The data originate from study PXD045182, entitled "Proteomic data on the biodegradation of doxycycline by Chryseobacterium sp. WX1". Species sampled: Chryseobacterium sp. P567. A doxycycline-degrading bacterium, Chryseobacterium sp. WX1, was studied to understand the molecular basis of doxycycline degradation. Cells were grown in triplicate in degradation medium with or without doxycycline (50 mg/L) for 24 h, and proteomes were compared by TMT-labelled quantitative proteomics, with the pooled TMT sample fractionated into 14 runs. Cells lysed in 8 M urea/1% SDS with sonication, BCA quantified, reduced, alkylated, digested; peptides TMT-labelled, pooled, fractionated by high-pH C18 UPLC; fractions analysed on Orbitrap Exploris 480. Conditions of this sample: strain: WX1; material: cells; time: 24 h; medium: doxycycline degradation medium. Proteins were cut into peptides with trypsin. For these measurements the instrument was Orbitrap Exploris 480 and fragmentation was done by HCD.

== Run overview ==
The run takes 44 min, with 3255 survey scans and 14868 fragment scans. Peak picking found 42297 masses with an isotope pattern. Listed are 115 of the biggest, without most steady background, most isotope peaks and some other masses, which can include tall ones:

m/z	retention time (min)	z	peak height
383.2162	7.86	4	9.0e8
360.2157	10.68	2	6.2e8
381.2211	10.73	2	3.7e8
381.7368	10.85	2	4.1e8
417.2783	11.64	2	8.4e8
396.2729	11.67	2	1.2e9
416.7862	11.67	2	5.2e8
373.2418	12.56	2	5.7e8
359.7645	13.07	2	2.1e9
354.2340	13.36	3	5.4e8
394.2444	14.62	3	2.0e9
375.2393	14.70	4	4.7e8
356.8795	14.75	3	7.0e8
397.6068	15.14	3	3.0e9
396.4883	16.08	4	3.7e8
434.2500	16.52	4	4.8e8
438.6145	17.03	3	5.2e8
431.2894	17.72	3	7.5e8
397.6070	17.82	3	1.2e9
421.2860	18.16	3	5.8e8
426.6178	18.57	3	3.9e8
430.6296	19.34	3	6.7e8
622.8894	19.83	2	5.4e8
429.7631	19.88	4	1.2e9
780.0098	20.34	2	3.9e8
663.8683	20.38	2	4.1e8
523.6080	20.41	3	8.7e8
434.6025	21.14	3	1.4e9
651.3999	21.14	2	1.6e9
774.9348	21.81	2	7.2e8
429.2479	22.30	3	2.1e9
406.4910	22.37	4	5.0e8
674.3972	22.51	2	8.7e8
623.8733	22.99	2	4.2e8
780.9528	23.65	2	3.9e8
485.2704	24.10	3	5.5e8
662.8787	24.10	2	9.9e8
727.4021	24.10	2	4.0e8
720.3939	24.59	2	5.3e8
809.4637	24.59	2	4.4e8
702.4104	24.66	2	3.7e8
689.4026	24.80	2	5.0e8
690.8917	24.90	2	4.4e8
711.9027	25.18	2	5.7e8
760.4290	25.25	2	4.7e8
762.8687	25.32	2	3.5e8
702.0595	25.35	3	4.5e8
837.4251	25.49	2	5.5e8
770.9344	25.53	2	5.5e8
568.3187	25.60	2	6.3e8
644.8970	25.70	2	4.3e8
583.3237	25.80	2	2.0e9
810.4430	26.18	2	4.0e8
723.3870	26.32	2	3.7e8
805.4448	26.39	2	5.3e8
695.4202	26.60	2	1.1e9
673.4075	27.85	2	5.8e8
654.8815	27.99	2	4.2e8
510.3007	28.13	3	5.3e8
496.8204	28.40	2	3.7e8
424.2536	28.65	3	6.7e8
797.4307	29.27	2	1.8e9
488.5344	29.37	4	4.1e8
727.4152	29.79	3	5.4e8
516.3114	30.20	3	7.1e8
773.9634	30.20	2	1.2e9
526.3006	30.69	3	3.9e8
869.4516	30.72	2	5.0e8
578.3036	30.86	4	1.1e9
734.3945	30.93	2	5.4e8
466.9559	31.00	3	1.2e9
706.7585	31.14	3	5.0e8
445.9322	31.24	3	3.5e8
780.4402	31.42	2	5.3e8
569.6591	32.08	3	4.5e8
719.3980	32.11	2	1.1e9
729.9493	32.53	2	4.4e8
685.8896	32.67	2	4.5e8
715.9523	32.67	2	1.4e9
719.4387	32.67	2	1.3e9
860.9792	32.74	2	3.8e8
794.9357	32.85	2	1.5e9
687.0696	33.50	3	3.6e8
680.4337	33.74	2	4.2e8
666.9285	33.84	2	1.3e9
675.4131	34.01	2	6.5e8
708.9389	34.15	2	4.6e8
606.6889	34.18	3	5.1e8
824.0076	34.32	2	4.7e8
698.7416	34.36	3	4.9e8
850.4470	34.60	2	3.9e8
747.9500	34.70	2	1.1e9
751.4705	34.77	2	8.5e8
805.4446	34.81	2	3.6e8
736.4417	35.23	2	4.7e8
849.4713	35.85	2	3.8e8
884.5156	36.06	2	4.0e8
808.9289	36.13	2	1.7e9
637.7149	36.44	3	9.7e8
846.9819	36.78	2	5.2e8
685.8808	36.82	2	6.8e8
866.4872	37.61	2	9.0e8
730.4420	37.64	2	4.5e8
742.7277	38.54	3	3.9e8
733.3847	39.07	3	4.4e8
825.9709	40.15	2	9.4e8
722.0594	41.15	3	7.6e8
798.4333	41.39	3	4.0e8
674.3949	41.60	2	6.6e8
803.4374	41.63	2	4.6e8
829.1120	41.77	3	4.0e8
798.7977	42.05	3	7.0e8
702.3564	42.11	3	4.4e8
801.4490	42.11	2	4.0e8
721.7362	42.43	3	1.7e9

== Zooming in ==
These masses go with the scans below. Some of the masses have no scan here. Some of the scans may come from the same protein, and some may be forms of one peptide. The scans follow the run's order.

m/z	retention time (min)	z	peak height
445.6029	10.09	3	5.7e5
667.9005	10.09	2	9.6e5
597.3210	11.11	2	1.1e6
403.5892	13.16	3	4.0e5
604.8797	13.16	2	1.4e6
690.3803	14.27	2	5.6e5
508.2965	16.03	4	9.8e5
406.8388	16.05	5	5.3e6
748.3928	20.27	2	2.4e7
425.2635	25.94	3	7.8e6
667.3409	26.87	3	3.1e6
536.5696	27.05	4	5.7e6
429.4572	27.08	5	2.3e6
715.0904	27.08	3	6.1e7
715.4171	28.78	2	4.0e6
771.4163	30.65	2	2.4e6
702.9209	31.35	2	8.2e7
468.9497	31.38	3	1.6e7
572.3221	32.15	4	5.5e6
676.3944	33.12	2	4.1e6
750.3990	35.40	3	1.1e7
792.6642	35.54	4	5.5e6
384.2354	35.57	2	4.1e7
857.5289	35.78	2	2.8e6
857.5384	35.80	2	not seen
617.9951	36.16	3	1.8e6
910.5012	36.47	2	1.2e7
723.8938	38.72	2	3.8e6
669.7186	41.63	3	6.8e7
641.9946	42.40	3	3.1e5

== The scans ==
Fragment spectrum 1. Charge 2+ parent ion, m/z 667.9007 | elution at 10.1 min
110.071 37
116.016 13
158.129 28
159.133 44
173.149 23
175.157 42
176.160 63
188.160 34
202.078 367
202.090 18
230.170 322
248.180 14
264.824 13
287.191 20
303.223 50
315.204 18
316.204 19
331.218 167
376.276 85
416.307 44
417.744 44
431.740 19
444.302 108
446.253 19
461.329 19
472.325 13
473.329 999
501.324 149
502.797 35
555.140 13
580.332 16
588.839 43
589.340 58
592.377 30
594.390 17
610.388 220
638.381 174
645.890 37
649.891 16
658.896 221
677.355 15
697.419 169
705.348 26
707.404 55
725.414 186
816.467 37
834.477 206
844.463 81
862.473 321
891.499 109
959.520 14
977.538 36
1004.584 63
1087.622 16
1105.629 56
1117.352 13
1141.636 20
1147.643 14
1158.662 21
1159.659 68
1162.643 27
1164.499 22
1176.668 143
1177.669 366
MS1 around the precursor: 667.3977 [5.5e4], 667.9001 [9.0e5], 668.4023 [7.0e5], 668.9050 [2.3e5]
ID: [TMT6plex]-TLGHSHPK[TMT6plex] - firm
Source protein: Aspartate aminotransferase family protein (EU348_05490, A0A411DU21, Chryseobacterium indologenes)
What each peak is:
473.33: y2
230.17: tag ion
862.47: b6
658.90: parent-H2O++
610.39: y3
834.48: y5
725.41: b5
638.38: b4
697.42: y4
331.22: b1
501.32: b3
891.50: y6
444.30: b2
376.28: y1
844.46: b6-H2O
1004.58: y7
707.40: b5-H2O
303.22: a1
417.74: y5++
416.31: a2
110.07: H immonium
816.47: y5-H2O
502.80: y7++
592.38: y3-H2O
446.25: y6++
431.74: b6++
959.52: b7

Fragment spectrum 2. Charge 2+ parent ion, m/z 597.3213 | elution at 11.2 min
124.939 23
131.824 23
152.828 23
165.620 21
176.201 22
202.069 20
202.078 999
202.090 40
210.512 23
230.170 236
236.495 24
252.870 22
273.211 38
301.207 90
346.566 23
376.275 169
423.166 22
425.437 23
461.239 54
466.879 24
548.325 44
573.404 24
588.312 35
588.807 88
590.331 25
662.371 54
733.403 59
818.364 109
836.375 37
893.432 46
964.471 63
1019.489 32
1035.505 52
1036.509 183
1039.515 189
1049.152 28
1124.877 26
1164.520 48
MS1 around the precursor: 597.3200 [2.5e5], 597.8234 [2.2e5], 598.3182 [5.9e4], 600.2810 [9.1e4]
ID: [TMT6plex]-AC[Carbamidomethyl]ANGDK[TMT6plex] - firm
Source protein: Phosphoribosylformylglycinamidine synthase (EU348_03130, A0A411DIW3, Chryseobacterium indologenes)
What each peak is:
230.17: tag ion
376.28: y1
818.36: b6
301.21: b1
588.81: parent-NH3++
733.40: y5
662.37: y4
461.24: b2
893.43: y6
548.33: y3
273.21: a1
588.31: parent-H2O++

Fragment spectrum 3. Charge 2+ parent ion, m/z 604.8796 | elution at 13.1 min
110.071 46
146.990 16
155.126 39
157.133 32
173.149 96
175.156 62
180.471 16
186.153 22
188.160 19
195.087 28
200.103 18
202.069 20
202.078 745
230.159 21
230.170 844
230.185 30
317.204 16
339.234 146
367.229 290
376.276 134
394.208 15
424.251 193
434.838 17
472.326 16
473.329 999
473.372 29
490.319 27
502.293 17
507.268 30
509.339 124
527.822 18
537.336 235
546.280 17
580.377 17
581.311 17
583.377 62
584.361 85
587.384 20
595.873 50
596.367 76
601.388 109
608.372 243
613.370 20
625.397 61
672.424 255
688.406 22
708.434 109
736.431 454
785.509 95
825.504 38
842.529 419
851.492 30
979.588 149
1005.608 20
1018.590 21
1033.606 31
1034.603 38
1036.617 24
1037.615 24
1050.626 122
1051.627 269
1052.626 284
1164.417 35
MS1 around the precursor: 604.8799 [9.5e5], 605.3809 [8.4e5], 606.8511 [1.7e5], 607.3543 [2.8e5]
ID: [TMT6plex]-HGIAQPK[TMT6plex] - firm
Source protein: Phosphoribosylformylglycinamidine synthase (EU348_03130, A0A411DIW3, Chryseobacterium indologenes)
What each peak is:
473.33: y2
230.17: tag ion
736.43: b5
842.53: y6
367.23: b1
672.42: y4
608.37: b4
537.34: b3
424.25: b2
339.23: a1
376.28: y1
509.34: a3
601.39: y3
708.43: a5
785.51: y5
584.36: y3-NH3
596.37: parent-NH3++
583.38: y3-H2O
595.87: parent-H2O++
110.07: H immonium
825.50: y6-NH3
200.10: int. AQ
580.38: a4

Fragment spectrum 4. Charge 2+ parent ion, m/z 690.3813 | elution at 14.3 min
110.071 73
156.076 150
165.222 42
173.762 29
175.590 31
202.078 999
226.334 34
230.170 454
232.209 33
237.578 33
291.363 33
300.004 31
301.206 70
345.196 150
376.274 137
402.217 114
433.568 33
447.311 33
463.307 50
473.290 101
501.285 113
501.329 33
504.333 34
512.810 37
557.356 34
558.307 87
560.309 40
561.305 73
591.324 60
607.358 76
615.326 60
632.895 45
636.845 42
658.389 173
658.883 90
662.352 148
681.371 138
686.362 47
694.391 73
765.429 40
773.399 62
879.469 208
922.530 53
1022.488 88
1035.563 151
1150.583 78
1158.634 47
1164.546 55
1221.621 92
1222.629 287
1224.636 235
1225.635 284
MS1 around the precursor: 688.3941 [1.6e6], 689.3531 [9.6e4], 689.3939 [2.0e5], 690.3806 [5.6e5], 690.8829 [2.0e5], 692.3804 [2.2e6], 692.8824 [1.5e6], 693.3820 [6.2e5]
ID: [TMT6plex]-DGVGGASGSSK[TMT6plex] - firm
Source protein: Phosphoribosylformylglycinamidine synthase (EU348_03130, A0A411DIW3, Chryseobacterium indologenes)
What each peak is:
230.17: tag ion
879.47: y8
1035.56: y10
345.20: b1
681.37: parent-H2O++
376.27: y1
402.22: b2
501.29: b3
473.29: a3
558.31: b4
607.36: y4
694.39: y5
773.40: b7
615.33: b5
463.31: y2
686.36: b6
765.43: y6

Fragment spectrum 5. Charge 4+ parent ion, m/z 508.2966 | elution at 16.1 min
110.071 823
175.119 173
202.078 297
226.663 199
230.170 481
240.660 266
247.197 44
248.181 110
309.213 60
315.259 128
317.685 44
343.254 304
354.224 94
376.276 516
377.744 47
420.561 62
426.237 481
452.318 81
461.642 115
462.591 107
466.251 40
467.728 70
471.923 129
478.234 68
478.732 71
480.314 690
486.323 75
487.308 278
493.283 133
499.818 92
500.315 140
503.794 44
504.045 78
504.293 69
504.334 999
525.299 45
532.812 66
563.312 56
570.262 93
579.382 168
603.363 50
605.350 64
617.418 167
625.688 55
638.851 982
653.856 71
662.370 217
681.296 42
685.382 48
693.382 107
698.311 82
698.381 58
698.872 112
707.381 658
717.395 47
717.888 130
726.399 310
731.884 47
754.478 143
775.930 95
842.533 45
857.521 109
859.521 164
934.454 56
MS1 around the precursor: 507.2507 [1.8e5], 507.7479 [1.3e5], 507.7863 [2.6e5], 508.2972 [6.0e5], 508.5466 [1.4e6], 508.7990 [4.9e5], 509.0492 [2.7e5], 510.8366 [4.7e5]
ID: [TMT6plex]-IHVQNSRPDHIQK[TMT6plex] - firm
Source protein: Amidohydrolase (EG352_02010, A0AAD1DU10, Chryseobacterium indologenes)
What each peak is:
504.33: y2
638.85: b9++
110.07: H immonium
480.31: b2
707.38: b10++
376.28: y1
230.17: tag ion
426.24: b9+++
726.40: y10++
343.25: b1
487.31: y2-NH3
240.66: b2++
662.37: y9++
579.38: b3
617.42: y3
754.48: y4
717.89: y10-NH3++
471.92: b10+++
315.26: a1
698.87: b10-NH3++
775.93: y11++
354.22: b4++
452.32: a2
504.05: parent-NH3++++
486.32: y2-H2O
653.86: y9-NH3++
504.29: parent-NH3++++ isotope
532.81: b7++
605.35: y8++
309.21: y3++
698.38: b10-H2O++
563.31: y12+++
377.74: y4++
717.40: y10-H2O++
503.79: parent-H2O++++

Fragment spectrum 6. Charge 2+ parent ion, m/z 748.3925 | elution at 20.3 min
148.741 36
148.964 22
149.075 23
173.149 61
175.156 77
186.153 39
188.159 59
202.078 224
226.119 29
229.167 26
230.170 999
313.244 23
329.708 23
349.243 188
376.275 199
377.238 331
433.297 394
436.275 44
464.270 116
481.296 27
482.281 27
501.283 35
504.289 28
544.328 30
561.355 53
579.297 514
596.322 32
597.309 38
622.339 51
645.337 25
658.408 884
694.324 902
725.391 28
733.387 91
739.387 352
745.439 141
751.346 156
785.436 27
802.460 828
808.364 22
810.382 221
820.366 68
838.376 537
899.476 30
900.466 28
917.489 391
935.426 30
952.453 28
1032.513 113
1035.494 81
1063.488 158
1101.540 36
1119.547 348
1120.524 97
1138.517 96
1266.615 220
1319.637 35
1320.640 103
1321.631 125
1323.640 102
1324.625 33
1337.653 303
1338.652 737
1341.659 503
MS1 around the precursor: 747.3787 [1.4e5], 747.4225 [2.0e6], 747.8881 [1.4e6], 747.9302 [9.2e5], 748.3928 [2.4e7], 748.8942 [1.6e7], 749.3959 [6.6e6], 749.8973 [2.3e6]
ID: [TMT6plex]-FSDDGSPQGK[TMT6plex] - firm
Source protein: Amidohydrolase (EG352_02010, A0AAD1DU10, Chryseobacterium indologenes)
What each peak is:
230.17: tag ion
694.32: b4
658.41: y4
802.46: y6
838.38: b6
579.30: b3
433.30: y2
917.49: y7
739.39: parent-H2O++
1119.55: y9
377.24: b1
810.38: a6
376.28: y1
349.24: a1
1063.49: b8
751.35: b5
745.44: y5
464.27: b2
1032.51: y8
1035.49: a8
820.37: b6-H2O
561.36: y3
436.28: a2
1101.54: y9-H2O
935.43: b7
544.33: y3-NH3
899.48: y7-H2O
226.12: int. PQ
900.47: y7-NH3
785.44: y6-NH3

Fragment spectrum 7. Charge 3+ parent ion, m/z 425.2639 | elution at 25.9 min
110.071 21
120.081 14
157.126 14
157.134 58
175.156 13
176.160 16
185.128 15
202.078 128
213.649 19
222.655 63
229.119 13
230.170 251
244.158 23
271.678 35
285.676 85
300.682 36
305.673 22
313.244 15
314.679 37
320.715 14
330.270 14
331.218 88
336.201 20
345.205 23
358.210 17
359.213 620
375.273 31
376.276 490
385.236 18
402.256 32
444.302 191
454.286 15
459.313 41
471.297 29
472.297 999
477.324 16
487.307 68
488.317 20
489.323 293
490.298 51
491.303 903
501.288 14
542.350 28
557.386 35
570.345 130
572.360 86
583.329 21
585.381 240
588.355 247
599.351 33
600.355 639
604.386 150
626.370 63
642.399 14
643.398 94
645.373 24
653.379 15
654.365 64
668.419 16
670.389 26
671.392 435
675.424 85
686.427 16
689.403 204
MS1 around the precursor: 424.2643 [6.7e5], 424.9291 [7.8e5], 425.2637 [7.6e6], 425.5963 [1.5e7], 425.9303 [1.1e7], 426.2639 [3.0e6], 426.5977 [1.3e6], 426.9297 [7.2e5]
ID: [TMT6plex]-LEIDPTK[TMT6plex] - speculative
Source protein: RDD family protein (EU348_11965, A0A411DNB6, Chryseobacterium indologenes), if the peptide is right
What each peak is:
472.30: b2
376.28: y1
671.39: y4-H2O
230.17: tag ion
585.38: b3
689.40: y4
444.30: a2
459.31: y2-H2O
557.39: a3
345.21: y4++
336.20: y4-H2O++
477.32: y2
454.29: b2-H2O

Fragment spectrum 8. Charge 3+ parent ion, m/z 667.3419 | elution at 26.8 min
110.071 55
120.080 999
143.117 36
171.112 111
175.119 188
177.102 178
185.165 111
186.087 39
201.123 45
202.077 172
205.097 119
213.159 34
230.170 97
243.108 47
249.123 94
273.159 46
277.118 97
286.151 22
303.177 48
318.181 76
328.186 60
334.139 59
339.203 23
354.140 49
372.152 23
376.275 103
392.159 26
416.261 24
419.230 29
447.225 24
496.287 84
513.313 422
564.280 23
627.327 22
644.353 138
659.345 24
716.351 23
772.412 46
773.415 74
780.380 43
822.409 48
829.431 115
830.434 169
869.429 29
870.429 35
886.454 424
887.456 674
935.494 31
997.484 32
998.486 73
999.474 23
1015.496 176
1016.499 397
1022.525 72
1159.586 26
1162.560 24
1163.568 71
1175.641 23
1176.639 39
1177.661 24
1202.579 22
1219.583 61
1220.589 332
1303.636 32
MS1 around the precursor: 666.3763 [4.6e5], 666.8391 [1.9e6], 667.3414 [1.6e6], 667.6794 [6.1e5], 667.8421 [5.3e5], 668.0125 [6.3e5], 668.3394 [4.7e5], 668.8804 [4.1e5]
ID: VLDIGAGAGSHSLYLQNER - good
Source protein: Class I SAM-dependent methyltransferase (EU348_09350, A0A411DLY7, Chryseobacterium indologenes)
What each peak is:
175.12: y1
185.17: a2
1022.53: y8
328.19: b3
110.07: H immonium
822.41: y6
780.38: y15++
213.16: b2
1303.64: y11
935.49: y7
1159.59: y9
659.35: y5
716.35: y13++
286.15: y2-H2O

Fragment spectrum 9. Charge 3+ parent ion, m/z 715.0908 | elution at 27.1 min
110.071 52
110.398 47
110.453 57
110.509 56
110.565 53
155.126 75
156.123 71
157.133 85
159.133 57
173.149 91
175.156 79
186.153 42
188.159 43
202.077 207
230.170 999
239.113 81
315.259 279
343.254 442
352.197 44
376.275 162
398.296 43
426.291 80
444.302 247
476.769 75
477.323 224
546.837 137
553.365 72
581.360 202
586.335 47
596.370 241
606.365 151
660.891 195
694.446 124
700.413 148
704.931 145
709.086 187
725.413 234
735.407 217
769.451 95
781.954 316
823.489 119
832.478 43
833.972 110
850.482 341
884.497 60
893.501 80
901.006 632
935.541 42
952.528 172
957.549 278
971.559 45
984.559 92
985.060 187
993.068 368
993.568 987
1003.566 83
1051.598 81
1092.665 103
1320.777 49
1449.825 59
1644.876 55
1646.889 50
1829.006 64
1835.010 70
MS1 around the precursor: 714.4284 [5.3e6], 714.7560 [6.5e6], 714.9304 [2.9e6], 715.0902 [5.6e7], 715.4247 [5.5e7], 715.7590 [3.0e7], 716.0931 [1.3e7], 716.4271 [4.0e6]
ID: [TMT6plex]-ITHLEEVK[TMT6plex]EETK[TMT6plex] - firm
Source protein: Phosphoribosylformylglycinamidine synthase (EU348_03130, A0A411DIW3, Chryseobacterium indologenes)
What each peak is:
230.17: tag ion
901.01: y11++
343.25: b1
850.48: y10++
781.95: y9++
315.26: a1
444.30: b2
596.37: y6++
725.41: y8++
477.32: y2
735.41: y4
581.36: b3
660.89: y7++
709.09: parent-H2O+++
952.53: b6
376.28: y1
606.37: y3
704.93: b8++
546.84: y5++
694.45: b4
823.49: b5
833.97: b10++
1092.67: y5
769.45: b9++
239.11: int. TH
1051.60: b7
426.29: b2-H2O
476.77: b6++
553.37: a3
884.50: b11++
1449.83: y8
110.07: H immonium
1320.78: y7
352.20: int. THL

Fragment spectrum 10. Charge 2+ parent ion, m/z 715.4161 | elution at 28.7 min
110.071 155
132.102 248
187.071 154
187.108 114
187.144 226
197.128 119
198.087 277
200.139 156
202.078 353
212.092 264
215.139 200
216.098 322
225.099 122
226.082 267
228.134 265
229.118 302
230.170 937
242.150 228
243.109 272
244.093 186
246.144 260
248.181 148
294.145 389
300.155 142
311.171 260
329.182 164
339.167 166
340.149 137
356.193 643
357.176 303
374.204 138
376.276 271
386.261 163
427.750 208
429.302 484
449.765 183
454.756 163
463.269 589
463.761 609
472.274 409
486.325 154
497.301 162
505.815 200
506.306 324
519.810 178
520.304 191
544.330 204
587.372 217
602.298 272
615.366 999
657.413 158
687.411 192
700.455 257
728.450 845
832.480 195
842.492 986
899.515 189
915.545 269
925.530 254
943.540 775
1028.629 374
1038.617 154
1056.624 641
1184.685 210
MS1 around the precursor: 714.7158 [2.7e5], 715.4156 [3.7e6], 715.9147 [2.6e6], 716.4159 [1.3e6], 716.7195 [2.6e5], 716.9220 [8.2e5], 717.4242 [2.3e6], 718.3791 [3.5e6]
ID: AK[TMT6plex]GELNTLQNL - firm
Source protein: TolC family protein (EU348_15825, A0A411DQF6, Chryseobacterium indologenes)
What each peak is:
615.37: b4
842.49: b6
230.17: tag ion
728.45: b5
943.54: b7
356.19: y3-H2O
1056.62: b8
463.76: b7-NH3++
463.27: b7-H2O++
429.30: b2
472.27: b7++
1028.63: a8
216.10: int. NT
357.18: y3-NH3
229.12: y2-NH3
198.09: int. NT-H2O
243.11: int. QN
915.55: a7
228.13: y2-H2O
246.14: y2
311.17: int. LNT-H2O
700.46: a5
925.53: b7-H2O
132.10: y1
242.15: int. LQ
187.14: int. TL-CO
587.37: a4
1184.69: b9
544.33: int. K[TMT6plex]GE
215.14: int. TL
520.30: b8-NH3++
519.81: b8-H2O++
329.18: int. LNT
657.41: int. K[TMT6plex]GEL
1038.62: b8-H2O
486.33: b3
187.07: int. GE
300.16: int. GEL
374.20: y3
197.13: int. TL-H2O

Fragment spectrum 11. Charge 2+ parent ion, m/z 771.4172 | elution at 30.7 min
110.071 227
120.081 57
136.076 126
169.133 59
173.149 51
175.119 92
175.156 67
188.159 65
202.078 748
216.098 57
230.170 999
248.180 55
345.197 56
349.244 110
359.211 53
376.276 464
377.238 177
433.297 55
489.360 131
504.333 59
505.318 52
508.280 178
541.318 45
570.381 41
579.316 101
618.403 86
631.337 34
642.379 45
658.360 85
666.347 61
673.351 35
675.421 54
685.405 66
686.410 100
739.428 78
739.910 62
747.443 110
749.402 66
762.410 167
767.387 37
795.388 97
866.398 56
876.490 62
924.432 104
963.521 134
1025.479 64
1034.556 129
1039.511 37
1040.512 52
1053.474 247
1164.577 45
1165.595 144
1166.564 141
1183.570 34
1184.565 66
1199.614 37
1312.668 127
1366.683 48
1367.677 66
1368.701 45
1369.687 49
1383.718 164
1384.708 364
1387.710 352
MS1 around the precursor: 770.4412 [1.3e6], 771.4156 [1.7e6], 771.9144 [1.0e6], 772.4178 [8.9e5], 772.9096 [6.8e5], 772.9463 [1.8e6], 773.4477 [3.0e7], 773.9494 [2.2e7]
ID: [TMT6plex]-FMASEEEIK[TMT6plex] - firm
Source protein: Phosphoribosylformylglycinamidine synthase (EU348_03130, A0A411DIW3, Chryseobacterium indologenes)
What each peak is:
230.17: tag ion
376.28: y1
1053.47: b7
508.28: b2
377.24: b1
762.41: parent-H2O++
1165.60: y8
1166.56: b8
963.52: y6
489.36: y2
1034.56: y7
747.44: y4
349.24: a1
924.43: b6
579.32: b3
795.39: b5
618.40: y3
1025.48: a7
876.49: y5
666.35: b4
120.08: F immonium

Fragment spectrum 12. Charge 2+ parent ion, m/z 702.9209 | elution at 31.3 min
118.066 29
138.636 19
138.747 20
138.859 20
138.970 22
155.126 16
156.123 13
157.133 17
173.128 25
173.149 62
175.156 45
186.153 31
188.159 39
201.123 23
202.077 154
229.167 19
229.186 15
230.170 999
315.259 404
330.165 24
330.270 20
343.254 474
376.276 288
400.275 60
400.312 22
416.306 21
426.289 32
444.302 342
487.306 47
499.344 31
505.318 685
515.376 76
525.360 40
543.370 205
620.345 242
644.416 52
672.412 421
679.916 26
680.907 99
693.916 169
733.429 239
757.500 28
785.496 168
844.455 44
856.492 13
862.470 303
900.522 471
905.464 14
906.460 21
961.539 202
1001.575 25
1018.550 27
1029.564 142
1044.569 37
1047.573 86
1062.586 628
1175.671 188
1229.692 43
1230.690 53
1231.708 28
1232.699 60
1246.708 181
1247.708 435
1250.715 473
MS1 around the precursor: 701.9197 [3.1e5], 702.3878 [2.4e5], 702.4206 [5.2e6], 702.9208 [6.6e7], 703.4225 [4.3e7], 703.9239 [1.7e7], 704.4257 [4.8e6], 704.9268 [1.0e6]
ID: [TMT6plex]-ITVEIDEK[TMT6plex] - firm
Source protein: Phosphoribosylformylglycinamidine synthase (EU348_03130, A0A411DIW3, Chryseobacterium indologenes)
What each peak is:
230.17: tag ion
505.32: y2
1062.59: y7
343.25: b1
900.52: b6
672.41: b4
315.26: a1
444.30: b2
862.47: y5
376.28: y1
620.35: y3
733.43: y4
543.37: b3
961.54: y6
693.92: parent-H2O++
785.50: b5
1029.56: b7
515.38: a3
644.42: a4
487.31: y2-H2O
844.46: y5-H2O
525.36: b3-H2O
1044.57: y7-H2O
426.29: b2-H2O
757.50: a5
173.13: int. TV-CO
1001.58: a7
330.17: int. TVE
201.12: int. TV
416.31: a2

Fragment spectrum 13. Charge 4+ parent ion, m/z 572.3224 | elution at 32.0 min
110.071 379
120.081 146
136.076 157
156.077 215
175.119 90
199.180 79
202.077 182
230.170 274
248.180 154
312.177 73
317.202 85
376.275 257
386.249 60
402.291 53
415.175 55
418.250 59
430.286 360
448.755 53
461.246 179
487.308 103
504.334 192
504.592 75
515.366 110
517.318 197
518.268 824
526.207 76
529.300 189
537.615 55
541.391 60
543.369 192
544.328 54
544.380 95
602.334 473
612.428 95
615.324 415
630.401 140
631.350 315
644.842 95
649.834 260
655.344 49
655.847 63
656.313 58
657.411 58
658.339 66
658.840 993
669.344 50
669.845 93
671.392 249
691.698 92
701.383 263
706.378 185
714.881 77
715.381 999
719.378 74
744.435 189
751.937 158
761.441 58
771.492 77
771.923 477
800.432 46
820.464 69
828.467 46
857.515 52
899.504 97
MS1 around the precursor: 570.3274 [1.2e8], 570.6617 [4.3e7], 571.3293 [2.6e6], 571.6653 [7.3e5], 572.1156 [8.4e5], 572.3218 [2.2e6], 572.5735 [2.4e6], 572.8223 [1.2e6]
ID: [TMT6plex]-EK[TMT6plex]PEN[Deamidated]GDSIIILGGATGR - good
Source protein: a variant or close relative of Phosphoribosylformylglycinamidine synthase (EU348_03130, A0A411DIW3, Chryseobacterium indologenes)
What each peak is:
715.38: b9++
658.84: b8++
518.27: y6
771.92: b10++
615.32: b7++
631.35: y7
230.17: tag ion
649.83: b8-H2O++
744.44: y8
529.30: b5++
706.38: b9-H2O++
461.25: y5
175.12: y1
857.52: y9
828.47: b11++

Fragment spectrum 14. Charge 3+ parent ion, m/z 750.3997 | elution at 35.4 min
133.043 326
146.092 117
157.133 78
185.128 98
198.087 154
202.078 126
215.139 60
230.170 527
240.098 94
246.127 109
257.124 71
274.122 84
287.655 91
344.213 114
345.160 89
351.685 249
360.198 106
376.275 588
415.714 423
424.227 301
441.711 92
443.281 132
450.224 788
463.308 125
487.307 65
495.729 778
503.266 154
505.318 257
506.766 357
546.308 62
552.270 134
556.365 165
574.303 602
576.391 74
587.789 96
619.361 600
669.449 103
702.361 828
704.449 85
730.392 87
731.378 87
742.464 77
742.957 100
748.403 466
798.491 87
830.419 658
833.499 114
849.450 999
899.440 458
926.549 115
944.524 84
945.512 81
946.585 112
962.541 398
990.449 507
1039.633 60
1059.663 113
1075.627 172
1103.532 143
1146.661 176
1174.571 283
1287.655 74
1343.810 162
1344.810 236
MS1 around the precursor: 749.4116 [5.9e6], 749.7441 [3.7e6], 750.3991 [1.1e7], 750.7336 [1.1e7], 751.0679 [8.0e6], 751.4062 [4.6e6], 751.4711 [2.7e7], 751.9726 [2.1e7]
ID: [TMT6plex]-ADSAQQC[Carbamidomethyl]IALLTENEK[TMT6plex] - firm
Source protein: Phosphoribosylformylglycinamidine synthase (EU348_03130, A0A411DIW3, Chryseobacterium indologenes)
What each peak is:
849.45: y5
702.36: b5
830.42: b6
574.30: b4
619.36: y3
376.28: y1
230.17: tag ion
990.45: b7
748.40: y4
962.54: y6
133.04: C(cam) immonium
1174.57: b9
505.32: y2
1146.66: y8
1075.63: y7
503.27: b3
1103.53: b8
246.13: int. C[Carbamidomethyl]I-CO
185.13: int. IA
345.16: int. C[Carbamidomethyl]IA
730.39: y4-H2O
731.38: y4-NH3
944.52: y6-H2O
274.12: int. C[Carbamidomethyl]I
945.51: y6-NH3
157.13: int. IA-CO
1287.66: b10
257.12: int. QQ
487.31: y2-H2O
546.31: a4
215.14: int. LT

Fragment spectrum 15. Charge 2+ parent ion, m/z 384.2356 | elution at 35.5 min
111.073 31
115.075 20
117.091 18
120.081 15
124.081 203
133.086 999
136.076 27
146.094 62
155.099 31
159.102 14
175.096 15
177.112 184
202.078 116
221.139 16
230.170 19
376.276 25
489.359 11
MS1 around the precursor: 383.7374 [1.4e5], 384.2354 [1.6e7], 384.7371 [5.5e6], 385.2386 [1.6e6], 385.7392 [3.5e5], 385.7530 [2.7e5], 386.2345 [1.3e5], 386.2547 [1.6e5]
ID: unknown

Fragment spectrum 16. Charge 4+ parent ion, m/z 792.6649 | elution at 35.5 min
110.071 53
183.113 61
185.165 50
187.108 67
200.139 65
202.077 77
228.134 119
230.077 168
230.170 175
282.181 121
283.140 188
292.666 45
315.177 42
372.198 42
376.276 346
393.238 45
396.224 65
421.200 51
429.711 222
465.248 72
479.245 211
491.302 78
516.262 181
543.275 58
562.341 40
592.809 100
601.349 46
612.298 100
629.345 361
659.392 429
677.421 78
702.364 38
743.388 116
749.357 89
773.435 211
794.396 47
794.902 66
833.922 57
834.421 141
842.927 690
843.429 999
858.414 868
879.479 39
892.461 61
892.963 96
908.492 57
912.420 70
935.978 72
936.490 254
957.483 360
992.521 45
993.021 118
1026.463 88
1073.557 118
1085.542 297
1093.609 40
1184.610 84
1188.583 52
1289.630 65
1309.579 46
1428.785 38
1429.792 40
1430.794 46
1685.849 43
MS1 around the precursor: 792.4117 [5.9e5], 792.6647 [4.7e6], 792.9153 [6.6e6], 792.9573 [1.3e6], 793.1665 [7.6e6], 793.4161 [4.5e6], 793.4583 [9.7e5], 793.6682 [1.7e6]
ID: [TMT6plex]-DNGINDVQVISVPGQLTDHYNPADK[TMT6plex] - firm
Source protein: Zinc metallopeptidase (EG352_19040, A0AAD0YY81, Chryseobacterium indologenes)
What each peak is:
843.43: y13++ isotope
858.41: b6
842.93: y13++
659.39: y4
629.35: b4
957.48: b7
376.28: y1
1085.54: b8
936.49: y6
773.44: y5
283.14: int. PGQ
516.26: b3
230.17: tag ion
230.08: int. ND
834.42: y13-NH3++
228.13: int. IN
1073.56: y7
743.39: b5
612.30: int. PGQLTD
892.96: y14++ isotope
1184.61: b9
491.30: y2
935.98: y15++
187.11: int. SV
794.90: y12++ isotope
1289.63: y9
396.22: int. PGQL
200.14: int. IN-CO
892.46: y14++
833.92: y13-H2O++
110.07: H immonium
1188.58: y8
794.40: y12++
601.35: a4
992.52: y16++
562.34: y3

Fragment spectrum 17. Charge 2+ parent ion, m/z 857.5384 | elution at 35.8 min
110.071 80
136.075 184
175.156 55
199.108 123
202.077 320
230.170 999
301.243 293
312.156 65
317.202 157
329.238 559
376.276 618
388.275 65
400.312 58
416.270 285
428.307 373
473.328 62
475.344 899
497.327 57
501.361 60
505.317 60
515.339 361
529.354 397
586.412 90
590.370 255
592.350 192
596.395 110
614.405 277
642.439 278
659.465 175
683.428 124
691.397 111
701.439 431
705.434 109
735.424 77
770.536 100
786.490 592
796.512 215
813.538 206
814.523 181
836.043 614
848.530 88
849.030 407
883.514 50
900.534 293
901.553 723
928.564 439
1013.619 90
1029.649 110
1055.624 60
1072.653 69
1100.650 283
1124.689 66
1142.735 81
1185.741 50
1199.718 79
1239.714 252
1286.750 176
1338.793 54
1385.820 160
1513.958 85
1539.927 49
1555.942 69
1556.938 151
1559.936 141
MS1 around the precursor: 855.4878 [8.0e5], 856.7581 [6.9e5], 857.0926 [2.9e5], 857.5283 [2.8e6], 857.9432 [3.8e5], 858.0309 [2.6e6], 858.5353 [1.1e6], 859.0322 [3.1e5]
ID: [TMT6plex]-VVSVSINPVDVK[TMT6plex] - good
Source protein: NADP-dependent oxidoreductase (EU348_18585, A0A411DRX0, Chryseobacterium indologenes)
What each peak is:
230.17: tag ion
475.34: y2
376.28: y1
786.49: y5
329.24: b1
928.56: b7
701.44: b5
428.31: b2
515.34: b3
900.53: y6
301.24: a1
1100.65: y8
614.41: b4
590.37: y3
1239.71: b10
796.51: b6-H2O
814.52: b6
1286.75: y10
1385.82: y11
683.43: b5-H2O
596.40: b4-H2O
586.41: a4
1013.62: y7
848.53: parent-H2O++
1199.72: y9
1124.69: b9
312.16: int. PVD
400.31: a2
497.33: b3-H2O
1338.79: b11
883.51: y6-NH3

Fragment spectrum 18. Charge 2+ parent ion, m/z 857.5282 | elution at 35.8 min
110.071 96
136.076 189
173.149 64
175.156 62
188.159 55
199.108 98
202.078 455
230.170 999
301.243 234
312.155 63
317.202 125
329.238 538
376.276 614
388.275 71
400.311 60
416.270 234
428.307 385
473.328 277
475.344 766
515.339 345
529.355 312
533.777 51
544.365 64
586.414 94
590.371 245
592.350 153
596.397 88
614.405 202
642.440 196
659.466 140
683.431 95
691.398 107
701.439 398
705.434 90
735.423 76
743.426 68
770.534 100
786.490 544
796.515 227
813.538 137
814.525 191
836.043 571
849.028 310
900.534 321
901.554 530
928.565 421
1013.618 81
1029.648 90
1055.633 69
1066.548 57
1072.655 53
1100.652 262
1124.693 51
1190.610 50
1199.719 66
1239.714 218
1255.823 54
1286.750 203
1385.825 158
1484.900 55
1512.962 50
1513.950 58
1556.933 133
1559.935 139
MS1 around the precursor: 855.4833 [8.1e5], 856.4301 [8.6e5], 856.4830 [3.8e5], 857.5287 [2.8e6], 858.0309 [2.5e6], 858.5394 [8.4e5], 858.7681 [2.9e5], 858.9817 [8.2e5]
The same precursor as scan 17 and at about the same time. The peaks in common include that scan's y3, y5, y6, y7, y8, y9, y10 and y11.
ID: [TMT6plex]-VVSVSINPVDVK[TMT6plex] - firm
Source protein: NADP-dependent oxidoreductase (EU348_18585, A0A411DRX0, Chryseobacterium indologenes)
What each peak is:
230.17: tag ion
475.34: y2
376.28: y1
786.49: y5
329.24: b1
928.57: b7
701.44: b5
428.31: b2
515.34: b3
900.53: y6
1100.65: y8
590.37: y3
301.24: a1
796.52: b6-H2O
1239.71: b10
1286.75: y10
614.41: b4
814.53: b6
1385.83: y11
683.43: b5-H2O
586.41: a4
596.40: b4-H2O
1013.62: y7
1199.72: y9
312.16: int. PVD
400.31: a2
1124.69: b9

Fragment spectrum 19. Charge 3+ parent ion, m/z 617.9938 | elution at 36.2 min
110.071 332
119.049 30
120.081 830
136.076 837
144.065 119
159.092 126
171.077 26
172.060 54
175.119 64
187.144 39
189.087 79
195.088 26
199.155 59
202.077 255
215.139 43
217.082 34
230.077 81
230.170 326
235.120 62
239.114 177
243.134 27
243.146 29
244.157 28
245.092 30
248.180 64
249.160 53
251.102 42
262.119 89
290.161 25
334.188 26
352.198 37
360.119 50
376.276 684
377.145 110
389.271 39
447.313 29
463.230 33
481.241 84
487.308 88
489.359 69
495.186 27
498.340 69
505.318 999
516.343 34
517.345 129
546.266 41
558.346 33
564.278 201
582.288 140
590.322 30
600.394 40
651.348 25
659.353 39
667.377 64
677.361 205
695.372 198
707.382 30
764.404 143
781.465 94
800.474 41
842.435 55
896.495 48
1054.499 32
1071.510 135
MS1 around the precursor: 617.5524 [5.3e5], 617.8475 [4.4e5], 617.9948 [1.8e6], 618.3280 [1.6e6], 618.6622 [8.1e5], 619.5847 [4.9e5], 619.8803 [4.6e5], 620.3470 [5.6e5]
ID: HTLETIFNDYIEK[TMT6plex] - firm
Source protein: Phosphoribosylformylglycinamidine synthase (EU348_03130, A0A411DIW3, Chryseobacterium indologenes)
What each peak is:
505.32: y2
136.08: Y immonium
120.08: F immonium
376.28: y1
110.07: H immonium
230.17: tag ion
677.36: b6-H2O
564.28: b5-H2O
695.37: b6
239.11: b2
582.29: b5
1071.51: b9
377.15: int. FND
781.47: y4
262.12: int. FN
487.31: y2-H2O
481.24: b4
230.08: int. ND
667.38: a6
842.44: b7
896.50: y5
215.14: int. TL
600.39: y3-H2O
187.14: int. TL-CO
352.20: b3
463.23: b4-H2O
244.16: y2-H2O++
243.13: int. LE
334.19: b3-H2O

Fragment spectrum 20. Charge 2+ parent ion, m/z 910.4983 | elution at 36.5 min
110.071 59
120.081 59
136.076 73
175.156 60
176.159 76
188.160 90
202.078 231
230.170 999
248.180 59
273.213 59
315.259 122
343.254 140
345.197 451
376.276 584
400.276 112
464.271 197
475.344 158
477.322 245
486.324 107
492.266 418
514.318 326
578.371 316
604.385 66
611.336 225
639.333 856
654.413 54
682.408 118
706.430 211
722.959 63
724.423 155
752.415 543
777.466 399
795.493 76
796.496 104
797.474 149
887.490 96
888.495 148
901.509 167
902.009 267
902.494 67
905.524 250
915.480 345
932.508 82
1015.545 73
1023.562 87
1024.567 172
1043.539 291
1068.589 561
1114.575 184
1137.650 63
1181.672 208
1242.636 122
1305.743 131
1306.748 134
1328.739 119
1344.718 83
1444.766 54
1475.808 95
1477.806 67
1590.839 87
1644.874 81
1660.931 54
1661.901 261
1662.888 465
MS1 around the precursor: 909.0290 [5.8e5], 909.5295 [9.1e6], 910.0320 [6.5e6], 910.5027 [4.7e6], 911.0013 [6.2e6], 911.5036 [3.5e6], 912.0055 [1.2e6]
ID: [TMT6plex]-DFFIYQAQTTK[TMT6plex] - good
Source protein: a variant or close relative of Aspartate aminotransferase family protein (EU348_05490, A0A411DU21, Chryseobacterium indologenes)
What each peak is:
230.17: tag ion
639.33: b3
376.28: y1
1068.59: y7
752.42: b4
345.20: b1
492.27: b2
777.47: y5
915.48: b5
578.37: y3
1043.54: b6
905.52: y6
477.32: y2
611.34: a3
706.43: y4
1181.67: y8
464.27: a2
1114.58: b7
724.42: a4
888.50: y6-NH3
1242.64: b8
1328.74: y9
887.49: a5
1475.81: y10
136.08: Y immonium
1015.55: a6
120.08: F immonium

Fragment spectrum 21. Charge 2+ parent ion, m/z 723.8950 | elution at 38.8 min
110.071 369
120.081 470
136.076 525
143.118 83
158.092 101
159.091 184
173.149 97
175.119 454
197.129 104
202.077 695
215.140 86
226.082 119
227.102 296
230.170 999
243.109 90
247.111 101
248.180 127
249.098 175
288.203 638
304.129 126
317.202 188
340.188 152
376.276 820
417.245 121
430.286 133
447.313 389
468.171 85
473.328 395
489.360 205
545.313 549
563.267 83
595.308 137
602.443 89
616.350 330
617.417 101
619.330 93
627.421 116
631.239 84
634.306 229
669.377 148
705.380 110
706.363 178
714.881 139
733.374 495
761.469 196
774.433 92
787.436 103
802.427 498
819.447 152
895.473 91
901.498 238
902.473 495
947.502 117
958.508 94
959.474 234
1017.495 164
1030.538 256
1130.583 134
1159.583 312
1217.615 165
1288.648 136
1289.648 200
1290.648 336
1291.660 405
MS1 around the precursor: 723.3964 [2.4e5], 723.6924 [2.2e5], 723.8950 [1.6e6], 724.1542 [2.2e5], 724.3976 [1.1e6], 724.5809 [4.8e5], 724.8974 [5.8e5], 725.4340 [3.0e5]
ID: [TMT6plex]-SIDAWVEEIR - firm
Source protein: Phosphoribosylformylglycinamidine synthase (EU348_03130, A0A411DIW3, Chryseobacterium indologenes)
What each peak is:
230.17: tag ion
288.20: y2
545.31: b3
802.43: b5
902.47: y7
175.12: y1
616.35: b4
1159.58: b8
1030.54: b7
901.50: b6
317.20: b1
159.09: W immonium
1017.50: y8
714.88: parent-H2O++
1130.58: y9
430.29: b2
417.25: y3
158.09: y1-NH3
774.43: a5

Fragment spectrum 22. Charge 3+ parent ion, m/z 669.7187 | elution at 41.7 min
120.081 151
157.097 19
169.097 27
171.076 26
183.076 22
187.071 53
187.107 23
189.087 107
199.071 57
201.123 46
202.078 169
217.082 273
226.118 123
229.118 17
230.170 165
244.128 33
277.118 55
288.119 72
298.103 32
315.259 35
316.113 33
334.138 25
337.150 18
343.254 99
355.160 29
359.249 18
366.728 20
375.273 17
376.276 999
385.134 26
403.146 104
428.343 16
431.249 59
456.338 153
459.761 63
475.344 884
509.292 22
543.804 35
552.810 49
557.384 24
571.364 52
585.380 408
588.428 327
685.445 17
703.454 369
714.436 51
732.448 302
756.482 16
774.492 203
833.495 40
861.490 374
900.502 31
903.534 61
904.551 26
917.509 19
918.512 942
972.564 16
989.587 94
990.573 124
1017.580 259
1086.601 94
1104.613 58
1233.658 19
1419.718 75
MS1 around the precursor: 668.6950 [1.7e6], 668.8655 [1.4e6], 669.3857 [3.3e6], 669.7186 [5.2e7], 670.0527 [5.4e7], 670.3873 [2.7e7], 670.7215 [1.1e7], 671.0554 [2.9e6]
ID: [TMT6plex]-LIEFEGVSEADLVK[TMT6plex] - firm
Source protein: Phosphoribosylformylglycinamidine synthase (EU348_03130, A0A411DIW3, Chryseobacterium indologenes)
What each peak is:
376.28: y1
918.51: b6
475.34: y2
585.38: b3
861.49: b5
703.45: y4
588.43: y3
732.45: b4
217.08: int. SE
1017.58: b7
774.49: y5
230.17: tag ion
456.34: b2
120.08: F immonium
990.57: y7
226.12: int. GVS-H2O
189.09: int. SE-CO
403.15: int. SEAD
343.25: b1
989.59: a7
1086.60: b8-H2O
1419.72: b11
288.12: int. SEA
903.53: y6
1104.61: b8
199.07: int. SE-H2O
277.12: int. EF
187.07: int. EG
714.44: b4-H2O
201.12: int. DL-CO
833.50: a5
315.26: a1
244.13: int. GVS
316.11: int. EAD
298.10: int. EAD-H2O
900.50: b6-H2O
169.10: int. VS-H2O
334.14: int. FEG
557.38: a3
187.11: int. VS
157.10: int. GV
1233.66: b9
359.25: y1-NH3
685.45: y4-H2O
229.12: int. DL
428.34: a2
972.56: y7-H2O
756.48: y5-H2O

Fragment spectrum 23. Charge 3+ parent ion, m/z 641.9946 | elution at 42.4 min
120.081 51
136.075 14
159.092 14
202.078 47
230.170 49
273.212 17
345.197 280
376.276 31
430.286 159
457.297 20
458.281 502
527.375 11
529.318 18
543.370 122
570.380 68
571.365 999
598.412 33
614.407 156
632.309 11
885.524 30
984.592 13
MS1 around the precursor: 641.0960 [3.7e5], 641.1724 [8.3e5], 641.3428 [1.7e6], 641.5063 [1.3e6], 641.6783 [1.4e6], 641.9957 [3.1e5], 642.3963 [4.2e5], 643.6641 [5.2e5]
ID: [TMT6plex]-ASDEMGEAFELLLNR - tentative
Source protein: HD domain-containing protein (EU348_03795, A0A411DJ06, Chryseobacterium indologenes), if the peptide is right
What each peak is:
120.08: F immonium
230.17: tag ion
273.21: a1
632.31: b4

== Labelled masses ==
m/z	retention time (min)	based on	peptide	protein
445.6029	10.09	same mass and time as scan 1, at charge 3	[TMT6plex]-TLGHSHPK[TMT6plex]	Aspartate aminotransferase family protein (A0A411DU21)
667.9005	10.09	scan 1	[TMT6plex]-TLGHSHPK[TMT6plex]	Aspartate aminotransferase family protein (A0A411DU21)
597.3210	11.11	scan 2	[TMT6plex]-AC[Carbamidomethyl]ANGDK[TMT6plex]	Phosphoribosylformylglycinamidine synthase (A0A411DIW3)
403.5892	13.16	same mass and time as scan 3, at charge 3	[TMT6plex]-HGIAQPK[TMT6plex]	Phosphoribosylformylglycinamidine synthase (A0A411DIW3)
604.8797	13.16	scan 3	[TMT6plex]-HGIAQPK[TMT6plex]	Phosphoribosylformylglycinamidine synthase (A0A411DIW3)
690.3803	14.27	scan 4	[TMT6plex]-DGVGGASGSSK[TMT6plex]	Phosphoribosylformylglycinamidine synthase (A0A411DIW3)
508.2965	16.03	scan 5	[TMT6plex]-IHVQNSRPDHIQK[TMT6plex]	Amidohydrolase (A0AAD1DU10)
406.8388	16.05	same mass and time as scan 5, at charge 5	[TMT6plex]-IHVQNSRPDHIQK[TMT6plex]	Amidohydrolase (A0AAD1DU10)
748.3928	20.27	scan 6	[TMT6plex]-FSDDGSPQGK[TMT6plex]	Amidohydrolase (A0AAD1DU10)
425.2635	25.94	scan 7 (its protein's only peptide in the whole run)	[TMT6plex]-LEIDPTK[TMT6plex] (only a guess)	RDD family protein (A0A411DNB6), if the peptide is right (rests on one peptide)
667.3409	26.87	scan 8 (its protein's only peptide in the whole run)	VLDIGAGAGSHSLYLQNER	Class I SAM-dependent methyltransferase (A0A411DLY7) (rests on one peptide)
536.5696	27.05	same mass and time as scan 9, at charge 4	[TMT6plex]-ITHLEEVK[TMT6plex]EETK[TMT6plex]	Phosphoribosylformylglycinamidine synthase (A0A411DIW3)
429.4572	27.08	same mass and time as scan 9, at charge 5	[TMT6plex]-ITHLEEVK[TMT6plex]EETK[TMT6plex]	Phosphoribosylformylglycinamidine synthase (A0A411DIW3)
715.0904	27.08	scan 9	[TMT6plex]-ITHLEEVK[TMT6plex]EETK[TMT6plex]	Phosphoribosylformylglycinamidine synthase (A0A411DIW3)
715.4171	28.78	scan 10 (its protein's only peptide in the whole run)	AK[TMT6plex]GELNTLQNL	TolC family protein (A0A411DQF6) (rests on one peptide)
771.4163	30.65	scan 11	[TMT6plex]-FMASEEEIK[TMT6plex]	Phosphoribosylformylglycinamidine synthase (A0A411DIW3)
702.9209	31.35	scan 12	[TMT6plex]-ITVEIDEK[TMT6plex]	Phosphoribosylformylglycinamidine synthase (A0A411DIW3)
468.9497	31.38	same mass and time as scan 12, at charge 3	[TMT6plex]-ITVEIDEK[TMT6plex]	Phosphoribosylformylglycinamidine synthase (A0A411DIW3)
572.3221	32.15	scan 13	[TMT6plex]-EK[TMT6plex]PEN[Deamidated]GDSIIILGGATGR	a variant or close relative of Phosphoribosylformylglycinamidine synthase (A0A411DIW3)
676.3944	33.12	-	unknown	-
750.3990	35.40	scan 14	[TMT6plex]-ADSAQQC[Carbamidomethyl]IALLTENEK[TMT6plex]	Phosphoribosylformylglycinamidine synthase (A0A411DIW3)
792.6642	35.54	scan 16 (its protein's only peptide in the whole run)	[TMT6plex]-DNGINDVQVISVPGQLTDHYNPADK[TMT6plex]	Zinc metallopeptidase (A0AAD0YY81) (rests on one peptide)
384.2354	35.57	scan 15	unknown	-
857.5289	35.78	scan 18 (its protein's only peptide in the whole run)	[TMT6plex]-VVSVSINPVDVK[TMT6plex]	NADP-dependent oxidoreductase (A0A411DRX0) (rests on one peptide)
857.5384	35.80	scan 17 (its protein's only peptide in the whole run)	[TMT6plex]-VVSVSINPVDVK[TMT6plex]	NADP-dependent oxidoreductase (A0A411DRX0) (rests on one peptide)
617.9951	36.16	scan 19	HTLETIFNDYIEK[TMT6plex]	Phosphoribosylformylglycinamidine synthase (A0A411DIW3)
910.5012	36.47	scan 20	[TMT6plex]-DFFIYQAQTTK[TMT6plex]	a variant or close relative of Aspartate aminotransferase family protein (A0A411DU21)
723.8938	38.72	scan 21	[TMT6plex]-SIDAWVEEIR	Phosphoribosylformylglycinamidine synthase (A0A411DIW3)
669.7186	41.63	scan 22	[TMT6plex]-LIEFEGVSEADLVK[TMT6plex]	Phosphoribosylformylglycinamidine synthase (A0A411DIW3)
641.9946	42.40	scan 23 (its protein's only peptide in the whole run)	[TMT6plex]-ASDEMGEAFELLLNR (uncertain)	HD domain-containing protein (A0A411DJ06), if the peptide is right (rests on one peptide)

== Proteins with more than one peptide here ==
- Scans 1 and 20: 2 peptides of Aspartate aminotransferase family protein (EU348_05490, A0A411DU21, Chryseobacterium indologenes) or of its close relatives.
- Scans 2, 3, 4, 9, 11, 12, 13, 14, 19, 21 and 22: 11 peptides of Phosphoribosylformylglycinamidine synthase (EU348_03130, A0A411DIW3, Chryseobacterium indologenes) or of its close relatives.
- Scans 5 and 6: 2 peptides of Amidohydrolase (EG352_02010, A0AAD1DU10, Chryseobacterium indologenes). These scans cover residues 320-329 and 408-420 of its 573 residues.